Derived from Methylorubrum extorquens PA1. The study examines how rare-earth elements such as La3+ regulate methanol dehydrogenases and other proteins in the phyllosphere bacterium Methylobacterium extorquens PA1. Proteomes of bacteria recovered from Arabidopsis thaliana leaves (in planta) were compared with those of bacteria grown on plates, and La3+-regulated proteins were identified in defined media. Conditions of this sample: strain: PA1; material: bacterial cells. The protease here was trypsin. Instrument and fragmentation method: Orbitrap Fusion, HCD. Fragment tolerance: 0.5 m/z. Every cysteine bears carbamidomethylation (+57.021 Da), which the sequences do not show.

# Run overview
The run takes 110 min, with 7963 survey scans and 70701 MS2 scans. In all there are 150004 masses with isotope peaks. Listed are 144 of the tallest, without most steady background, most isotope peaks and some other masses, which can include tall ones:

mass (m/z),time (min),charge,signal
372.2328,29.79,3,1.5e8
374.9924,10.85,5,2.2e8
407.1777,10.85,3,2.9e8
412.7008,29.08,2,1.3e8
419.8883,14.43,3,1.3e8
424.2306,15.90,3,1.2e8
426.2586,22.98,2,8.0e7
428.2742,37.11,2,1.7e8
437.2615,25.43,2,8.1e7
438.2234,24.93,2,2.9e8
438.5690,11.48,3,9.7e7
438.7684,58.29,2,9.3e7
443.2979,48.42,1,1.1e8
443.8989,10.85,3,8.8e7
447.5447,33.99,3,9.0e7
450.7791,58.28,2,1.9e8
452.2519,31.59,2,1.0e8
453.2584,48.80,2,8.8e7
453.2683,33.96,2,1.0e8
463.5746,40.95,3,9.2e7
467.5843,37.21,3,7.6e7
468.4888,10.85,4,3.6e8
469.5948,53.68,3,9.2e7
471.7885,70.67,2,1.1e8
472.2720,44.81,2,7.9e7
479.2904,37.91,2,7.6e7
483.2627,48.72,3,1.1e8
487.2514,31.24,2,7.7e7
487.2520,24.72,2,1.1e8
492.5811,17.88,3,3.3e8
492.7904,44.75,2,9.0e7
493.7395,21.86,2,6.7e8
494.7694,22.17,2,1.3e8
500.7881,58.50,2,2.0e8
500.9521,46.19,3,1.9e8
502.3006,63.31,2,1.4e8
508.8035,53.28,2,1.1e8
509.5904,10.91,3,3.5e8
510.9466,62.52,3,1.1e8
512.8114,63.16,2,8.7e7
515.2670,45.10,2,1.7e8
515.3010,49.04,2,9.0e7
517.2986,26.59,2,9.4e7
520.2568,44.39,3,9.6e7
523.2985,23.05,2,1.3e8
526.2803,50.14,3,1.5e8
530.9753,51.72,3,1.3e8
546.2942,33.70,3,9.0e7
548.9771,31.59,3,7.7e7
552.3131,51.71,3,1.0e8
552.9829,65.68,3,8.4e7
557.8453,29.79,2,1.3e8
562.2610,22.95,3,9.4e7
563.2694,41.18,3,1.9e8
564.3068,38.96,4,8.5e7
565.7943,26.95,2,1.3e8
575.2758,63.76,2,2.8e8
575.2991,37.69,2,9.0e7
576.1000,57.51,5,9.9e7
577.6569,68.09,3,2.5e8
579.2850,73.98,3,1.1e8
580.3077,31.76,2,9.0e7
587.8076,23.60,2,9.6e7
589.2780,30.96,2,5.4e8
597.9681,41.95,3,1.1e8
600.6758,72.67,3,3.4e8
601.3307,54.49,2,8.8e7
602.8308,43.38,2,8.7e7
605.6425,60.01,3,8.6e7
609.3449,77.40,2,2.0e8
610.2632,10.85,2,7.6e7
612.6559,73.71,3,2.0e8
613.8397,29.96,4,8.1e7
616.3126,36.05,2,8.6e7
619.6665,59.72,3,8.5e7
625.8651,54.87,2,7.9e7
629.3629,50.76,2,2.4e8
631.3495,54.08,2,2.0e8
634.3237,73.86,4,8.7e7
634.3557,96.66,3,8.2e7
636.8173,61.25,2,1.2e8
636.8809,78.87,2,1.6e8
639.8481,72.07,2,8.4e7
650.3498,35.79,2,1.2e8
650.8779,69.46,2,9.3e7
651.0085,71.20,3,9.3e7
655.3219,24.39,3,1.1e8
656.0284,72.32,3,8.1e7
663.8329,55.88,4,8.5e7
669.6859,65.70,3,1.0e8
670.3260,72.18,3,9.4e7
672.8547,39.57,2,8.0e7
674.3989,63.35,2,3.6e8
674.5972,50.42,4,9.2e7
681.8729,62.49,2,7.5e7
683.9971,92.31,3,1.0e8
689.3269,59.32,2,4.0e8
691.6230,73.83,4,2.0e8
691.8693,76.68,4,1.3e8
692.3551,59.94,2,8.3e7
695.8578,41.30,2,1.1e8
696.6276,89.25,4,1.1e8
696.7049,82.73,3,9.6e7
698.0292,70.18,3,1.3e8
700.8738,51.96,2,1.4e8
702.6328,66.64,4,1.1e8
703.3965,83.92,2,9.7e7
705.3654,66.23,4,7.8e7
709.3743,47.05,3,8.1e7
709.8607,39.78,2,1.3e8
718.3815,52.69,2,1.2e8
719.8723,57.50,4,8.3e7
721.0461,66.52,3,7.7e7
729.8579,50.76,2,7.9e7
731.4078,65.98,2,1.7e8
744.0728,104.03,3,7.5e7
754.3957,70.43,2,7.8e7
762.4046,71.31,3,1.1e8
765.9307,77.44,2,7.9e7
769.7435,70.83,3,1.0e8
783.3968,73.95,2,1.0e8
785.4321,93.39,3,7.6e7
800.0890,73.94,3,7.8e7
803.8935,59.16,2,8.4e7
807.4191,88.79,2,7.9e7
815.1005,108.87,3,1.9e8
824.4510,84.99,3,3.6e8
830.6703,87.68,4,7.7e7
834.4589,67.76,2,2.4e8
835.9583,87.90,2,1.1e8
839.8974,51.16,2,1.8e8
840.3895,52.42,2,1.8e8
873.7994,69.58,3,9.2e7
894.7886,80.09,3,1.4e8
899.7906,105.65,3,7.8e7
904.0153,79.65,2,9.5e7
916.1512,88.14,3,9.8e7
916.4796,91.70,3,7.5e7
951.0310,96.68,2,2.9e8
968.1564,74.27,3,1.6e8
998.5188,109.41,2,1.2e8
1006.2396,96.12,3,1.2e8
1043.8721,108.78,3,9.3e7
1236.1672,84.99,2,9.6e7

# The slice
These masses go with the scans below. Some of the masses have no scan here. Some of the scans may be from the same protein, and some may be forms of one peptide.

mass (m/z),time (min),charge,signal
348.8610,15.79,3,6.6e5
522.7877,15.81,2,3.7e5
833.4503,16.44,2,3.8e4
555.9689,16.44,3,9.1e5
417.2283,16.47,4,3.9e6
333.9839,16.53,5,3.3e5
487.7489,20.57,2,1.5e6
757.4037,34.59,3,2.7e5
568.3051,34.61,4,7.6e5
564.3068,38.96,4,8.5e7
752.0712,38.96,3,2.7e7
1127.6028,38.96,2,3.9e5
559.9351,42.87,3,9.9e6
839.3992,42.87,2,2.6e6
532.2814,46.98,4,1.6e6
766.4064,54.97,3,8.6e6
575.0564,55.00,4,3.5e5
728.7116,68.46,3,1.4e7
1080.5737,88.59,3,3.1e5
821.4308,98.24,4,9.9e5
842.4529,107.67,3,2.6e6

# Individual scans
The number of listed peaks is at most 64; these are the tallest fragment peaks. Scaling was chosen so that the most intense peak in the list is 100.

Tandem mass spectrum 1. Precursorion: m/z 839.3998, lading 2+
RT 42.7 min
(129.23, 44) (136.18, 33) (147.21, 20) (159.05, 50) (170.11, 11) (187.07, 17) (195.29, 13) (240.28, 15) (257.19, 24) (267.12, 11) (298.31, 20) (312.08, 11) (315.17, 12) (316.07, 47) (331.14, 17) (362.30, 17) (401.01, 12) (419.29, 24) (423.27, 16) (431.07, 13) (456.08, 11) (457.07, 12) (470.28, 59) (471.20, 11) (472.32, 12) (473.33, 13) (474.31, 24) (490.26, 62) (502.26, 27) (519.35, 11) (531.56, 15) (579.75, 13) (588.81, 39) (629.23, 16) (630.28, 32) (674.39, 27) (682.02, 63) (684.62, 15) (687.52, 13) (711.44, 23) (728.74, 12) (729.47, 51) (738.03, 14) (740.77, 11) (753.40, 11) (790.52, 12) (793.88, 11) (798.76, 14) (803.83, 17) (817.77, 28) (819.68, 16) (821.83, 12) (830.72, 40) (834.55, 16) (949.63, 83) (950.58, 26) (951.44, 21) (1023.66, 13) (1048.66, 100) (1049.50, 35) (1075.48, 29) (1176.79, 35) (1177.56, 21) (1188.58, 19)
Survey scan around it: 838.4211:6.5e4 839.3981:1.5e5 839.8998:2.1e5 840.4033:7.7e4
Matched peaks: y1 147.21, y3 362.30, y4 419.29, y5 490.26, y7 674.39, y8 834.55, y9 949.63, y10 1048.66, y11 1176.79, y11²⁺ 588.81, y12²⁺ 682.02, b2 187.07, b3 316.07, b4 502.26, b5 630.28, b6 729.47, b9 1075.48, b10 1188.58, y1-H2O 129.23, y2-H2O 257.19, y5-H2O 472.32, y5-NH3 473.33, b6-H2O 711.44, a4 474.31, parent-H2O²⁺ 830.72, y9 isotope 950.58, y10 isotope 1049.50
Top candidate: ADEWKVDCAIAGSQK (99%)
Source protein: Serine--glyoxylate aminotransferase (KEC54_10185, A0AAX3WMZ9, Methylorubrum extorquens)

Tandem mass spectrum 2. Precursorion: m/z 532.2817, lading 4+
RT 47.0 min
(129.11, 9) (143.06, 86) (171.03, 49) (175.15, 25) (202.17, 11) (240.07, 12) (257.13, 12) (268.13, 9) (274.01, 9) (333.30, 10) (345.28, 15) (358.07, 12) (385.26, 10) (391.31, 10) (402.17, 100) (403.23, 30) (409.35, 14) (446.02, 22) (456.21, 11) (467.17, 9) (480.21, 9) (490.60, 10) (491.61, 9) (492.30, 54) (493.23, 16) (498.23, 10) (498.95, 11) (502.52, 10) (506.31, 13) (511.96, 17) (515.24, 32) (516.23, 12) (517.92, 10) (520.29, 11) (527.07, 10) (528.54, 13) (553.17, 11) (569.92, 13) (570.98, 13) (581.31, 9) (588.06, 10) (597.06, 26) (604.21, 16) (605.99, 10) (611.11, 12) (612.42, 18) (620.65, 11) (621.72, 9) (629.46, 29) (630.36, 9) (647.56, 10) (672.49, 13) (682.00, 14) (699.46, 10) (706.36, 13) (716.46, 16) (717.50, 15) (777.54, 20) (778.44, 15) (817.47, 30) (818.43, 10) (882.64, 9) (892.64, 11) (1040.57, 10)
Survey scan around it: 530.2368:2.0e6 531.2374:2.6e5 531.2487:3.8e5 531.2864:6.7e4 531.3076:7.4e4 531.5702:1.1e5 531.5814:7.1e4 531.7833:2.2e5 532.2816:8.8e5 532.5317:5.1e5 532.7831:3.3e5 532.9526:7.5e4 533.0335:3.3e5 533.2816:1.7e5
Matched peaks: y1 175.15, y3 345.28, y4 402.17, y5 515.24, y6 629.46, y7 716.46, y8 817.47, b2 171.03, b10²⁺ 527.07, b12²⁺ 605.99, y4-NH3 385.26, b18-H2O²⁺ 882.64, a2 143.06, y2 or a3 274.01, y4 isotope 403.23, y5 isotope 516.23, y6 isotope 630.36, y8 isotope 818.43
Top candidate: AVMVVHNETATGVTSNIGAVR (99%)
Source protein: Serine--glyoxylate aminotransferase (KEC54_10185, A0AAX3WMZ9, Methylorubrum extorquens)

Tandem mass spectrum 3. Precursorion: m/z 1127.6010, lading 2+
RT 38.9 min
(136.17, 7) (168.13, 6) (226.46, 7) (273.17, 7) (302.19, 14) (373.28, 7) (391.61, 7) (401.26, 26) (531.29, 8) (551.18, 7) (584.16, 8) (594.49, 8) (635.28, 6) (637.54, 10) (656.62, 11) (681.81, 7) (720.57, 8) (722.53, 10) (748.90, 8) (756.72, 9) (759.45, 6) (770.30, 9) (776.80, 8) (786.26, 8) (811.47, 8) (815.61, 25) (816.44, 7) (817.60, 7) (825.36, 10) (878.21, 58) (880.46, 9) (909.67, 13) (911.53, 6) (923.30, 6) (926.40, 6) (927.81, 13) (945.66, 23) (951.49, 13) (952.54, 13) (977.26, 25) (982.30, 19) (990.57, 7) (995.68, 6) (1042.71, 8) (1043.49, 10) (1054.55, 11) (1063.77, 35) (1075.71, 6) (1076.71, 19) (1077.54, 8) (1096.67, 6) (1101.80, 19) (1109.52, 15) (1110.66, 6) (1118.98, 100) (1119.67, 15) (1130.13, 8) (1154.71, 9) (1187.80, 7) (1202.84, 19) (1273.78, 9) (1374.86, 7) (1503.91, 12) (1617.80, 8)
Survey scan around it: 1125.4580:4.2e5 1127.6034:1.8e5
Matched peaks: y9 945.66, y11 1101.80, y12 1202.84, y13 1273.78, y14 1374.86, y15 1503.91, y16 1617.80, y17²⁺ 878.21, y19²⁺ 977.26, y20²⁺ 1042.71, b3 302.19, b4 401.26, b6 637.54, b8 880.46, a4 373.28, parent-H2O²⁺ 1118.98
Top candidate: AVMVVHNETATGVTSNIGAVRK (99%)
Source protein: Serine--glyoxylate aminotransferase (KEC54_10185, A0AAX3WMZ9, Methylorubrum extorquens)

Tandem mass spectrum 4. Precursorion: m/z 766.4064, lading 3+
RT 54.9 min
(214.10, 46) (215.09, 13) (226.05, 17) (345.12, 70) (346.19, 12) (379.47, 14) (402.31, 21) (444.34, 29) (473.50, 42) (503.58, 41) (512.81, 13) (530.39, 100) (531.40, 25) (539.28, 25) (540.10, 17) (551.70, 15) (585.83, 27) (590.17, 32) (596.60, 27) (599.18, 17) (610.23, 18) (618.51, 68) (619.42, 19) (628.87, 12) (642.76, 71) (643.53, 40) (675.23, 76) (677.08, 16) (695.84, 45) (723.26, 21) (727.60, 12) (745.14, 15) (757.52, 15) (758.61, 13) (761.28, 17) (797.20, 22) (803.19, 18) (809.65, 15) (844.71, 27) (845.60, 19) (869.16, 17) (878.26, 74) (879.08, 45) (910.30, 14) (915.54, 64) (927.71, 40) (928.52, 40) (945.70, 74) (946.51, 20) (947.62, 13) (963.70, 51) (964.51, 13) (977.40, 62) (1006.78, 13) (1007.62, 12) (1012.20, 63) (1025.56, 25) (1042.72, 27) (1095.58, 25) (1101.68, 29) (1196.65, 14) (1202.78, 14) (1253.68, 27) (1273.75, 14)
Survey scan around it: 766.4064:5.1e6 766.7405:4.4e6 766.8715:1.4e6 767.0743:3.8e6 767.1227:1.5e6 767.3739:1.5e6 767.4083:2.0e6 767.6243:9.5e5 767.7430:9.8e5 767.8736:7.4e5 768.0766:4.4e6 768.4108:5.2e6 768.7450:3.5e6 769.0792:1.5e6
Relative to scan 3, the neutral mass is about 43.01 Da heavier. Recurring here: scan 3's y9, y11, y12, y13, y17²⁺, y19²⁺ and y20²⁺. Moved by the same mass: scan 3's b3 to 345.12, b4 to 444.34.
Matched peaks: y3 402.31, y4 473.50, y5 530.39, y7 757.52, y7²⁺ 379.47, y8 844.71, y9 945.70, y11 1101.68, y11²⁺ 551.70, y12 1202.78, y13 1273.75, y16²⁺ 809.65, y17²⁺ 878.26, y18²⁺ 927.71, y19²⁺ 977.40, y20²⁺ 1042.72, y20³⁺ 695.84, b2 214.10, b3 345.12, b4 444.34, b9²⁺ 512.81, b10 1095.58, b11 1196.65, b11²⁺ 599.18, b12 1253.68, b13²⁺ 677.08, b14²⁺ 727.60, y17-H2O²⁺ 869.16, y5 isotope 531.40, y9 isotope 946.51
Top candidate: (+43.01)-AVMVVHNETATGVTSNIGAVRK (85%); else other (15%)
Source protein: Serine--glyoxylate aminotransferase (KEC54_10185, A0AAX3WMZ9, Methylorubrum extorquens)

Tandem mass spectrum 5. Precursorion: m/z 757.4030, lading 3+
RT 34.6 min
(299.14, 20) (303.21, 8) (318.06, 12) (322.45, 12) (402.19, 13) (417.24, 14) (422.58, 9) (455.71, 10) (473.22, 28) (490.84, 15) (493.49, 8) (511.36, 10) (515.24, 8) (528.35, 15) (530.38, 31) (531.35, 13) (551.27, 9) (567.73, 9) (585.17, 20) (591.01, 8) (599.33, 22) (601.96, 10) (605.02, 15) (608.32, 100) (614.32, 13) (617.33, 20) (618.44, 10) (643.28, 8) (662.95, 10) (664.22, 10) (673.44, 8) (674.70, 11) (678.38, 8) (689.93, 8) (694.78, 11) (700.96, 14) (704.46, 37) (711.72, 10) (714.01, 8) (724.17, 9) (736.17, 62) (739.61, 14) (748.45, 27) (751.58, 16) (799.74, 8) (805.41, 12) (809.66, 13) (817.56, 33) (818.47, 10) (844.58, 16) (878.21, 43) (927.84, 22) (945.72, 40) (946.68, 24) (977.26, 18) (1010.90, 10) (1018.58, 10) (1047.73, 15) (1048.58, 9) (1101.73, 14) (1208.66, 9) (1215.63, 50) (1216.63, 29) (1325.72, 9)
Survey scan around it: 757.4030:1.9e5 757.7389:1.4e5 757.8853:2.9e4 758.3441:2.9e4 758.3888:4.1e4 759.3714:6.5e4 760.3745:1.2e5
Compared with scan 3, the neutral mass is about 16.00 Da heavier. Recurring here: that scan's y9, y11, y17²⁺ and y19²⁺. Moved by the same mass: that scan's b3 to 318.06, b4 to 417.24.
Matched peaks: y2 303.21, y3 402.19, y4 473.22, y5 530.38, y6 643.28, y6²⁺ 322.45, y8 844.58, y9 945.72, y11 1101.73, y11²⁺ 551.27, y12²⁺ 601.96, y16²⁺ 809.66, y17²⁺ 878.21, y18²⁺ 927.84, y19²⁺ 977.26, y20³⁺ 700.96, b3 318.06, b4 417.24, b13 1325.72, b14²⁺ 714.01, b12-H2O 1208.66, b12-H2O²⁺ 605.02, b15-H2O²⁺ 748.45, parent-H2O³⁺ 751.58, y5 isotope 531.35, y9 isotope 946.68
Top candidate: AVM(+15.99)VVHNETATGVTSNIGAVRK (99%)
Source protein: Serine--glyoxylate aminotransferase (KEC54_10185, A0AAX3WMZ9, Methylorubrum extorquens)

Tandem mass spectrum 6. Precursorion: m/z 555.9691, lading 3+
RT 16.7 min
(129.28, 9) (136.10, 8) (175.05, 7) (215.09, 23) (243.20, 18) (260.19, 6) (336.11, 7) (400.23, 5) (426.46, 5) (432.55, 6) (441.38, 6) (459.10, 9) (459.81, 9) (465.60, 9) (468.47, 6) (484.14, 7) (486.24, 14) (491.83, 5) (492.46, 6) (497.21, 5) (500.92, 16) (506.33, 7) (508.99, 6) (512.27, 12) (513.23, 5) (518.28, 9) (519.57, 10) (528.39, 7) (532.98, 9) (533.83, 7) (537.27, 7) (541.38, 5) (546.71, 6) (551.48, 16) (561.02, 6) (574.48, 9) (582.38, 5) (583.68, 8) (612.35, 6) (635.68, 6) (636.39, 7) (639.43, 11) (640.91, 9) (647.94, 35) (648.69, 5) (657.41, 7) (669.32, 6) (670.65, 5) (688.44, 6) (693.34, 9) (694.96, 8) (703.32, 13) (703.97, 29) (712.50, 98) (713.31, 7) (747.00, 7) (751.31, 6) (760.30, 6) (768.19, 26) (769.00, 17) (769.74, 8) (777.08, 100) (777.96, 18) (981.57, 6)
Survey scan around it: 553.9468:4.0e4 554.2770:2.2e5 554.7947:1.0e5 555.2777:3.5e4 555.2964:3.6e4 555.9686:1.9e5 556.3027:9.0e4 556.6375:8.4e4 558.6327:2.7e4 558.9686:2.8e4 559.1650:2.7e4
Matched peaks: y2 260.19, y10²⁺ 612.35, y11²⁺ 647.94, y13²⁺ 777.08, b2 243.20, y1-H2O 129.28, b12-H2O²⁺ 694.96, a2 215.09, b6 or y12²⁺ 712.50
Top candidate: IEEALRADKNHEIK (99%)
Source protein: Serine--glyoxylate aminotransferase (KEC54_10185, A0AAX3WMZ9, Methylorubrum extorquens)

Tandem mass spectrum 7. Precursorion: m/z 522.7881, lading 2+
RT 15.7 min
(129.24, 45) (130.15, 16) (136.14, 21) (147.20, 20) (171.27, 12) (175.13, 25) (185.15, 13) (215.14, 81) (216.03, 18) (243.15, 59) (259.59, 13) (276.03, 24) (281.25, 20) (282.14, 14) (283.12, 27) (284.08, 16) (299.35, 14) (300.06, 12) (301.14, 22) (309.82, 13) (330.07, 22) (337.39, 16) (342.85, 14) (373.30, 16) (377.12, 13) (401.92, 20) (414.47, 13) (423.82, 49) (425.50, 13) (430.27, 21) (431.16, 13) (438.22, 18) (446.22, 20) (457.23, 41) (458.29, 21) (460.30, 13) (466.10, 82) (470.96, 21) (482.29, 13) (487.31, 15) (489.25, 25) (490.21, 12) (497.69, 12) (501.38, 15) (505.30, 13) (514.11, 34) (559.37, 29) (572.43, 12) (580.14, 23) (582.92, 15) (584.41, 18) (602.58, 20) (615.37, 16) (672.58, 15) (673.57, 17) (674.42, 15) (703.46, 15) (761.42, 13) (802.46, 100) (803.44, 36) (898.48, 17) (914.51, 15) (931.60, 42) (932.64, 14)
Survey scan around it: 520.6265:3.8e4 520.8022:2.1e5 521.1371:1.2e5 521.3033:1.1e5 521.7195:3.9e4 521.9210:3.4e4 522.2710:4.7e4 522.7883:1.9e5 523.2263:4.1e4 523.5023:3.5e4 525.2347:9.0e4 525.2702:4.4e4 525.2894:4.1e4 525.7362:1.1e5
Compared with scan 6, the neutral mass is about 621.32 Da lighter. Recurring here: that scan's b2. Shifted by that mass, divided by the ion's charge: scan 6's y11²⁺ to 337.39 (y6²⁺ here), y13²⁺ to 466.10 (y8²⁺ here).
Matched peaks: y1 147.20, y4 489.25, y5 602.58, y6 673.57, y6²⁺ 337.39, y7 802.46, y7²⁺ 401.92, y8 931.60, y8²⁺ 466.10, b2 243.15, b8 898.48, y1-H2O 129.24, y5-H2O 584.41, y8-NH3 914.51, a2 215.14, parent-H2O²⁺ 514.11, y7 isotope 803.44, y8 isotope 932.64
Top candidate: IEEALRADK (99%)
Source protein: Serine--glyoxylate aminotransferase (KEC54_10185, A0AAX3WMZ9, Methylorubrum extorquens)

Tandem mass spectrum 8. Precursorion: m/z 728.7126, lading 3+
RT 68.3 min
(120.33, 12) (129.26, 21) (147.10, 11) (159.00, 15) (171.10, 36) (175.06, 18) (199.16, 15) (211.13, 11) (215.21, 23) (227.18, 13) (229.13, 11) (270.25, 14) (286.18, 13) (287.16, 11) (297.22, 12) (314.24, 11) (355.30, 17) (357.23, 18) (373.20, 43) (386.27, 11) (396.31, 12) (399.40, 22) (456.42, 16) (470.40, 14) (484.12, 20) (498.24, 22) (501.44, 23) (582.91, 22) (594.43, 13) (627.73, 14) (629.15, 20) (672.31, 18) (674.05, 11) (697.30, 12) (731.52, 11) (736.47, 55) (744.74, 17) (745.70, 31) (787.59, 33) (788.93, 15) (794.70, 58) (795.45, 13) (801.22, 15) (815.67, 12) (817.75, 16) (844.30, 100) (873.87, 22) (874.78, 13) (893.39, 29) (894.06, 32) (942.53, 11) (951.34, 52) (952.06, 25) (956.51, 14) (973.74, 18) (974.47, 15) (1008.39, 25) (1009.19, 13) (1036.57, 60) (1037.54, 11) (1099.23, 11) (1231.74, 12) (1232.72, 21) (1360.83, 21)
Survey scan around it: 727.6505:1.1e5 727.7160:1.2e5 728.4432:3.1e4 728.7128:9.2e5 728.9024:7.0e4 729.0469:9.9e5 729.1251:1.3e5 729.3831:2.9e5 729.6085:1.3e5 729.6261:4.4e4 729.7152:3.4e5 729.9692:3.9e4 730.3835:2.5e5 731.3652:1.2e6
Matched peaks: y1 147.10, y3 373.20, y4 501.44, y8 787.59, y9 973.74, y11 1231.74, y12 1360.83, y14²⁺ 794.70, y15²⁺ 844.30, y16²⁺ 893.39, y17²⁺ 951.34, b2 171.10, b4 399.40, b5 498.24, y1-H2O 129.26, y3-H2O 355.30, y9-NH3 956.51, a5 470.40, imm W 159.00
Top candidate: LGLDVVVQEEEWGTGAKPEK (99%)
Source protein: Serine--glyoxylate aminotransferase (KEC54_10185, A0AAX3WMZ9, Methylorubrum extorquens)

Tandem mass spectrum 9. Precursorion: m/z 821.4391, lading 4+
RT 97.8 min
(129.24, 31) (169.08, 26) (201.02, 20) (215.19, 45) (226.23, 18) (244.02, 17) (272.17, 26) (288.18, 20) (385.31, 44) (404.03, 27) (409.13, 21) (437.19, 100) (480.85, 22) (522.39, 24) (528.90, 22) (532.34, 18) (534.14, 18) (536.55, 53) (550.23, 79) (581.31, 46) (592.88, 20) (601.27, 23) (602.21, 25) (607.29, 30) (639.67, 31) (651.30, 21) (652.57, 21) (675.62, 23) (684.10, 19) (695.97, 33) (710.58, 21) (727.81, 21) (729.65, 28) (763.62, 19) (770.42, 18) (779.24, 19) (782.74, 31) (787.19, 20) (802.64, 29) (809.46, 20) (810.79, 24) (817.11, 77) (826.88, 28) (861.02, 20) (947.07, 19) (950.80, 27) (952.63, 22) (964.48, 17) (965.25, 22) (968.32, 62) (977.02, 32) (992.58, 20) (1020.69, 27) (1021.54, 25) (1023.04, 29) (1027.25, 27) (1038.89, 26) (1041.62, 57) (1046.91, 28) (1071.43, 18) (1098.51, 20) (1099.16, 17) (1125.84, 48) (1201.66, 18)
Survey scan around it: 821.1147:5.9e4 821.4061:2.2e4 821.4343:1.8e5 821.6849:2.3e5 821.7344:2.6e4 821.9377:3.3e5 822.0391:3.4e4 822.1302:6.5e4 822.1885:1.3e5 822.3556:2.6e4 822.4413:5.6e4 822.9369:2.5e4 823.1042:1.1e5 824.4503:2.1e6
Matched peaks: y8 1020.69, y12²⁺ 695.97, y16²⁺ 861.02, y18²⁺ 968.32, y19²⁺ 1041.62, y20²⁺ 1098.51, y21³⁺ 770.42, b12 1201.66, b12²⁺ 601.27, b16²⁺ 810.79, b19²⁺ 947.07, y1-H2O 129.24, b21-H2O²⁺ 1023.04, a2 215.19, y11²⁺ or y18-H2O³⁺ 639.67, parent-H2O⁴⁺ 817.11
Top candidate: K(+43.01)AIDAAGHPALLFVDGVSSIGSLPFKADEWK (35%); else other (65%)
Source protein: Serine--glyoxylate aminotransferase (KEC54_10185, A0AAX3WMZ9, Methylorubrum extorquens), if the peptide is right

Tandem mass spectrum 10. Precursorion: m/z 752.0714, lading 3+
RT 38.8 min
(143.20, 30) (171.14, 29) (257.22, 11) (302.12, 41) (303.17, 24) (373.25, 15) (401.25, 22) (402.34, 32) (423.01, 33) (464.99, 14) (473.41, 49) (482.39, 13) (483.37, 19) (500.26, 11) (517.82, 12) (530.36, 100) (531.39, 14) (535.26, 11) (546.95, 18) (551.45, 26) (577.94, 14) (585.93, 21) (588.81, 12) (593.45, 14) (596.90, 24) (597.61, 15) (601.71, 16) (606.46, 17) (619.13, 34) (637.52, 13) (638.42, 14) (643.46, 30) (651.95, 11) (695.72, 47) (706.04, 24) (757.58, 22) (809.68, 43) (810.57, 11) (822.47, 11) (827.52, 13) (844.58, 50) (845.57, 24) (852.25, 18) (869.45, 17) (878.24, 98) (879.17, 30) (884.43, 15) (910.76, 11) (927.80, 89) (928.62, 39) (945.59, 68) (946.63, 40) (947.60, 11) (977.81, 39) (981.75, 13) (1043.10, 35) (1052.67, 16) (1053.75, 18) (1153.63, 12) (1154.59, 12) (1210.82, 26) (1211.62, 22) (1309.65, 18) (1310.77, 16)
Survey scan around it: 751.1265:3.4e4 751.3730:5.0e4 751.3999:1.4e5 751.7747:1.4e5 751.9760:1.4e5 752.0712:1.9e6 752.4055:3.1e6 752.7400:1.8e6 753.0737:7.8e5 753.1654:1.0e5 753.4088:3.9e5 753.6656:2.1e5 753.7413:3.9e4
The same neutral mass as scan 3, at another charge and at about the same time. The peaks in common include that scan's b3, b4, y9 and y17²⁺.
Matched peaks: y3 402.34, y4 473.41, y5 530.36, y6 643.46, y7 757.58, y8 844.58, y8²⁺ 423.01, y9 945.59, y11²⁺ 551.45, y16²⁺ 809.68, y17²⁺ 878.24, y17³⁺ 585.93, y18²⁺ 927.80, y18³⁺ 619.13, y19³⁺ 651.95, y20³⁺ 695.72, b2 171.14, b3 302.12, b4 401.25, b5 500.26, b10 1052.67, b11 1153.63, b13 1309.65, b14²⁺ 706.04, y8-NH3 827.52, b12-H2O²⁺ 596.90, a2 143.20, a4 373.25, b5-H2O or b9-H2O²⁺ 482.39, y13²⁺ or b6 637.52, y5 isotope 531.39, y8 isotope 845.57, y9 isotope 946.63, b13 isotope 1310.77
Top candidate: AVMVVHNETATGVTSNIGAVRK (99%)
Source protein: Serine--glyoxylate aminotransferase (KEC54_10185, A0AAX3WMZ9, Methylorubrum extorquens)

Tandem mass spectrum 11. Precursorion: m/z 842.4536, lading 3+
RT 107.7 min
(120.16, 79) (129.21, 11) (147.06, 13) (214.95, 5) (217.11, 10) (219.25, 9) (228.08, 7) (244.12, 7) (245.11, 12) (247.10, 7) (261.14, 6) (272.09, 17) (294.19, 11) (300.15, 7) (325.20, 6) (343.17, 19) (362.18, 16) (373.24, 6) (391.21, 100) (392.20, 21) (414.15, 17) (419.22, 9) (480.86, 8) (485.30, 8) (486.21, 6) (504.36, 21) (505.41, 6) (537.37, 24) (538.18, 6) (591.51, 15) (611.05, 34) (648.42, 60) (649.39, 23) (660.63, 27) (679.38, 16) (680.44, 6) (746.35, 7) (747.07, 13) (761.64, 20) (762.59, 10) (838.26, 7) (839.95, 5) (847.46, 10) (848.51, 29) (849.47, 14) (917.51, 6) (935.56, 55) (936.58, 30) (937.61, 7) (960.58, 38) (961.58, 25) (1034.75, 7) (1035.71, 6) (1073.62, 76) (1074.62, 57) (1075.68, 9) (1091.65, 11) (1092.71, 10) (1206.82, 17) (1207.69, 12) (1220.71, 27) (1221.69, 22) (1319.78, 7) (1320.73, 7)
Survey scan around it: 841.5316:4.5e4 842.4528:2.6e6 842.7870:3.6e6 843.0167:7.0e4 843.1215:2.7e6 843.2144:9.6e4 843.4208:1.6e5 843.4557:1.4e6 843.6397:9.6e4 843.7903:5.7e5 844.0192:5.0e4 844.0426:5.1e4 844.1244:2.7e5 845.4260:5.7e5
Matched peaks: y1 147.06, y2 294.19, y3 391.21, y4 504.36, y5 591.51, y6 648.42, y7 761.64, y8 848.51, y9 935.56, y10 1034.75, y11 1091.65, b2 228.08, b3 343.17, b4 414.15, b5 485.30, b7 679.38, b9 847.46, b10 960.58, b10²⁺ 480.86, b11 1073.62, b11²⁺ 537.37, b12 1220.71, b12²⁺ 611.05, b13 1319.78, b13²⁺ 660.63, b15²⁺ 746.35, y1-H2O 129.21, y3-H2O 373.24, y9-H2O 917.51, b3-H2O 325.20, imm F 120.16, y3 isotope 392.20, y4 isotope 505.41, y6 isotope 649.39, b7 isotope 680.44, y7 isotope 762.59, y8 isotope 849.47, y9 isotope 936.58, b10 isotope 961.58, b11 isotope 1074.62, y11 isotope 1092.71, b12 isotope 1221.69, b13 isotope 1320.73
Top candidate: (+43.01)-AIDAAGHPALLFVDGVSSIGSLPFK (65%); else other (35%)
Source protein: Serine--glyoxylate aminotransferase (KEC54_10185, A0AAX3WMZ9, Methylorubrum extorquens), if the peptide is right

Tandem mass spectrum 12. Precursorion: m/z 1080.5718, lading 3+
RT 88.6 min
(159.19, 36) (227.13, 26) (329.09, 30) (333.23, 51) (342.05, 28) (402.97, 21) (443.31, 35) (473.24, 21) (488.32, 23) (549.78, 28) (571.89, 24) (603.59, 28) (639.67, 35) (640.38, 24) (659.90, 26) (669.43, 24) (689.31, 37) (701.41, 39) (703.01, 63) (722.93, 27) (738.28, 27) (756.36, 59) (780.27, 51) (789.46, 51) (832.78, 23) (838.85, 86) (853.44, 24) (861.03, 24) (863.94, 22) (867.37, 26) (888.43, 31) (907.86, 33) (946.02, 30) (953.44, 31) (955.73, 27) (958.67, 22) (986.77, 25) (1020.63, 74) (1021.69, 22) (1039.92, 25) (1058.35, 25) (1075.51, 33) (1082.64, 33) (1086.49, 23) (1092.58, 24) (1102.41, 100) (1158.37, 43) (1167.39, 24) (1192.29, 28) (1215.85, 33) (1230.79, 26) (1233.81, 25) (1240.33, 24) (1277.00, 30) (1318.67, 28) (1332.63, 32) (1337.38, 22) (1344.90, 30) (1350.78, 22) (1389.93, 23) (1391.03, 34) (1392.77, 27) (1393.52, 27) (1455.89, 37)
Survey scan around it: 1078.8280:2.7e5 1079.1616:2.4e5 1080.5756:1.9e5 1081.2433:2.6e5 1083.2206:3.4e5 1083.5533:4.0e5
Matched peaks: y2 333.23, y8 1020.63, y11²⁺ 639.67, y12 1391.03, y15²⁺ 832.78, y16²⁺ 861.03, b14²⁺ 703.01, b17²⁺ 838.85, b27²⁺ 1332.63, b28²⁺ 1389.93, imm W 159.19, y8 isotope 1021.69
Top candidate: KAIDAAGHPALLFVDGVSSIGSLPFKADEWK (55%); else AALRGSLSPLAVRVVDAAACGVCWLASWVSP (15%); else other (30%)
The fragments do not clearly separate these candidates.
Source protein: Serine--glyoxylate aminotransferase (KEC54_10185, A0AAX3WMZ9, Methylorubrum extorquens), if the peptide is right

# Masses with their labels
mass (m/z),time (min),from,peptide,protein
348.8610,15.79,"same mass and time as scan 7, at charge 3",IEEALRADK,Serine--glyoxylate aminotransferase (A0AAX3WMZ9)
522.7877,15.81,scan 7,IEEALRADK,Serine--glyoxylate aminotransferase (A0AAX3WMZ9)
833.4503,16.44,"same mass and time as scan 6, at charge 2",IEEALRADKNHEIK,Serine--glyoxylate aminotransferase (A0AAX3WMZ9)
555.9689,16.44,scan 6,IEEALRADKNHEIK,Serine--glyoxylate aminotransferase (A0AAX3WMZ9)
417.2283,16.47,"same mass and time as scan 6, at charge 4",IEEALRADKNHEIK,Serine--glyoxylate aminotransferase (A0AAX3WMZ9)
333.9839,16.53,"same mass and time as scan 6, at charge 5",IEEALRADKNHEIK,Serine--glyoxylate aminotransferase (A0AAX3WMZ9)
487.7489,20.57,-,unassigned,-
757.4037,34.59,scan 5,AVM(+15.99)VVHNETATGVTSNIGAVRK,Serine--glyoxylate aminotransferase (A0AAX3WMZ9)
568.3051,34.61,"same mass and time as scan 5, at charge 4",AVM(+15.99)VVHNETATGVTSNIGAVRK,Serine--glyoxylate aminotransferase (A0AAX3WMZ9)
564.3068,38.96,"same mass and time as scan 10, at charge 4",AVMVVHNETATGVTSNIGAVRK,Serine--glyoxylate aminotransferase (A0AAX3WMZ9)
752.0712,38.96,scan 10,AVMVVHNETATGVTSNIGAVRK,Serine--glyoxylate aminotransferase (A0AAX3WMZ9)
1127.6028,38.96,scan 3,AVMVVHNETATGVTSNIGAVRK,Serine--glyoxylate aminotransferase (A0AAX3WMZ9)
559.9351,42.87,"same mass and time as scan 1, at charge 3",ADEWKVDCAIAGSQK,Serine--glyoxylate aminotransferase (A0AAX3WMZ9)
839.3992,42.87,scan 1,ADEWKVDCAIAGSQK,Serine--glyoxylate aminotransferase (A0AAX3WMZ9)
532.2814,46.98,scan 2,AVMVVHNETATGVTSNIGAVR,Serine--glyoxylate aminotransferase (A0AAX3WMZ9)
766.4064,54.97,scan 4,(+43.01)-AVMVVHNETATGVTSNIGAVRK,Serine--glyoxylate aminotransferase (A0AAX3WMZ9)
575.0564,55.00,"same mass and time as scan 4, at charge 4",(+43.01)-AVMVVHNETATGVTSNIGAVRK,Serine--glyoxylate aminotransferase (A0AAX3WMZ9)
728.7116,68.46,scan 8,LGLDVVVQEEEWGTGAKPEK,Serine--glyoxylate aminotransferase (A0AAX3WMZ9)
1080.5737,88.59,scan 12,KAIDAAGHPALLFVDGVSSIGSLPFKADEWK (uncertain),"Serine--glyoxylate aminotransferase (A0AAX3WMZ9), if the peptide is right"
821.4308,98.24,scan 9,K(+43.01)AIDAAGHPALLFVDGVSSIGSLPFKADEWK (only a guess),"Serine--glyoxylate aminotransferase (A0AAX3WMZ9), if the peptide is right"
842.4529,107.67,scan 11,(+43.01)-AIDAAGHPALLFVDGVSSIGSLPFK (uncertain),"Serine--glyoxylate aminotransferase (A0AAX3WMZ9), if the peptide is right"

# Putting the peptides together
- Scans 1, 2, 3, 4, 5, 6, 7, 8 and 10: 6 peptides of Serine--glyoxylate aminotransferase (KEC54_10185, A0AAX3WMZ9, Methylorubrum extorquens). These scans cover residues 106-161 and 187-201 of its 402 residues. Scans 9, 11 and 12 may belong here too.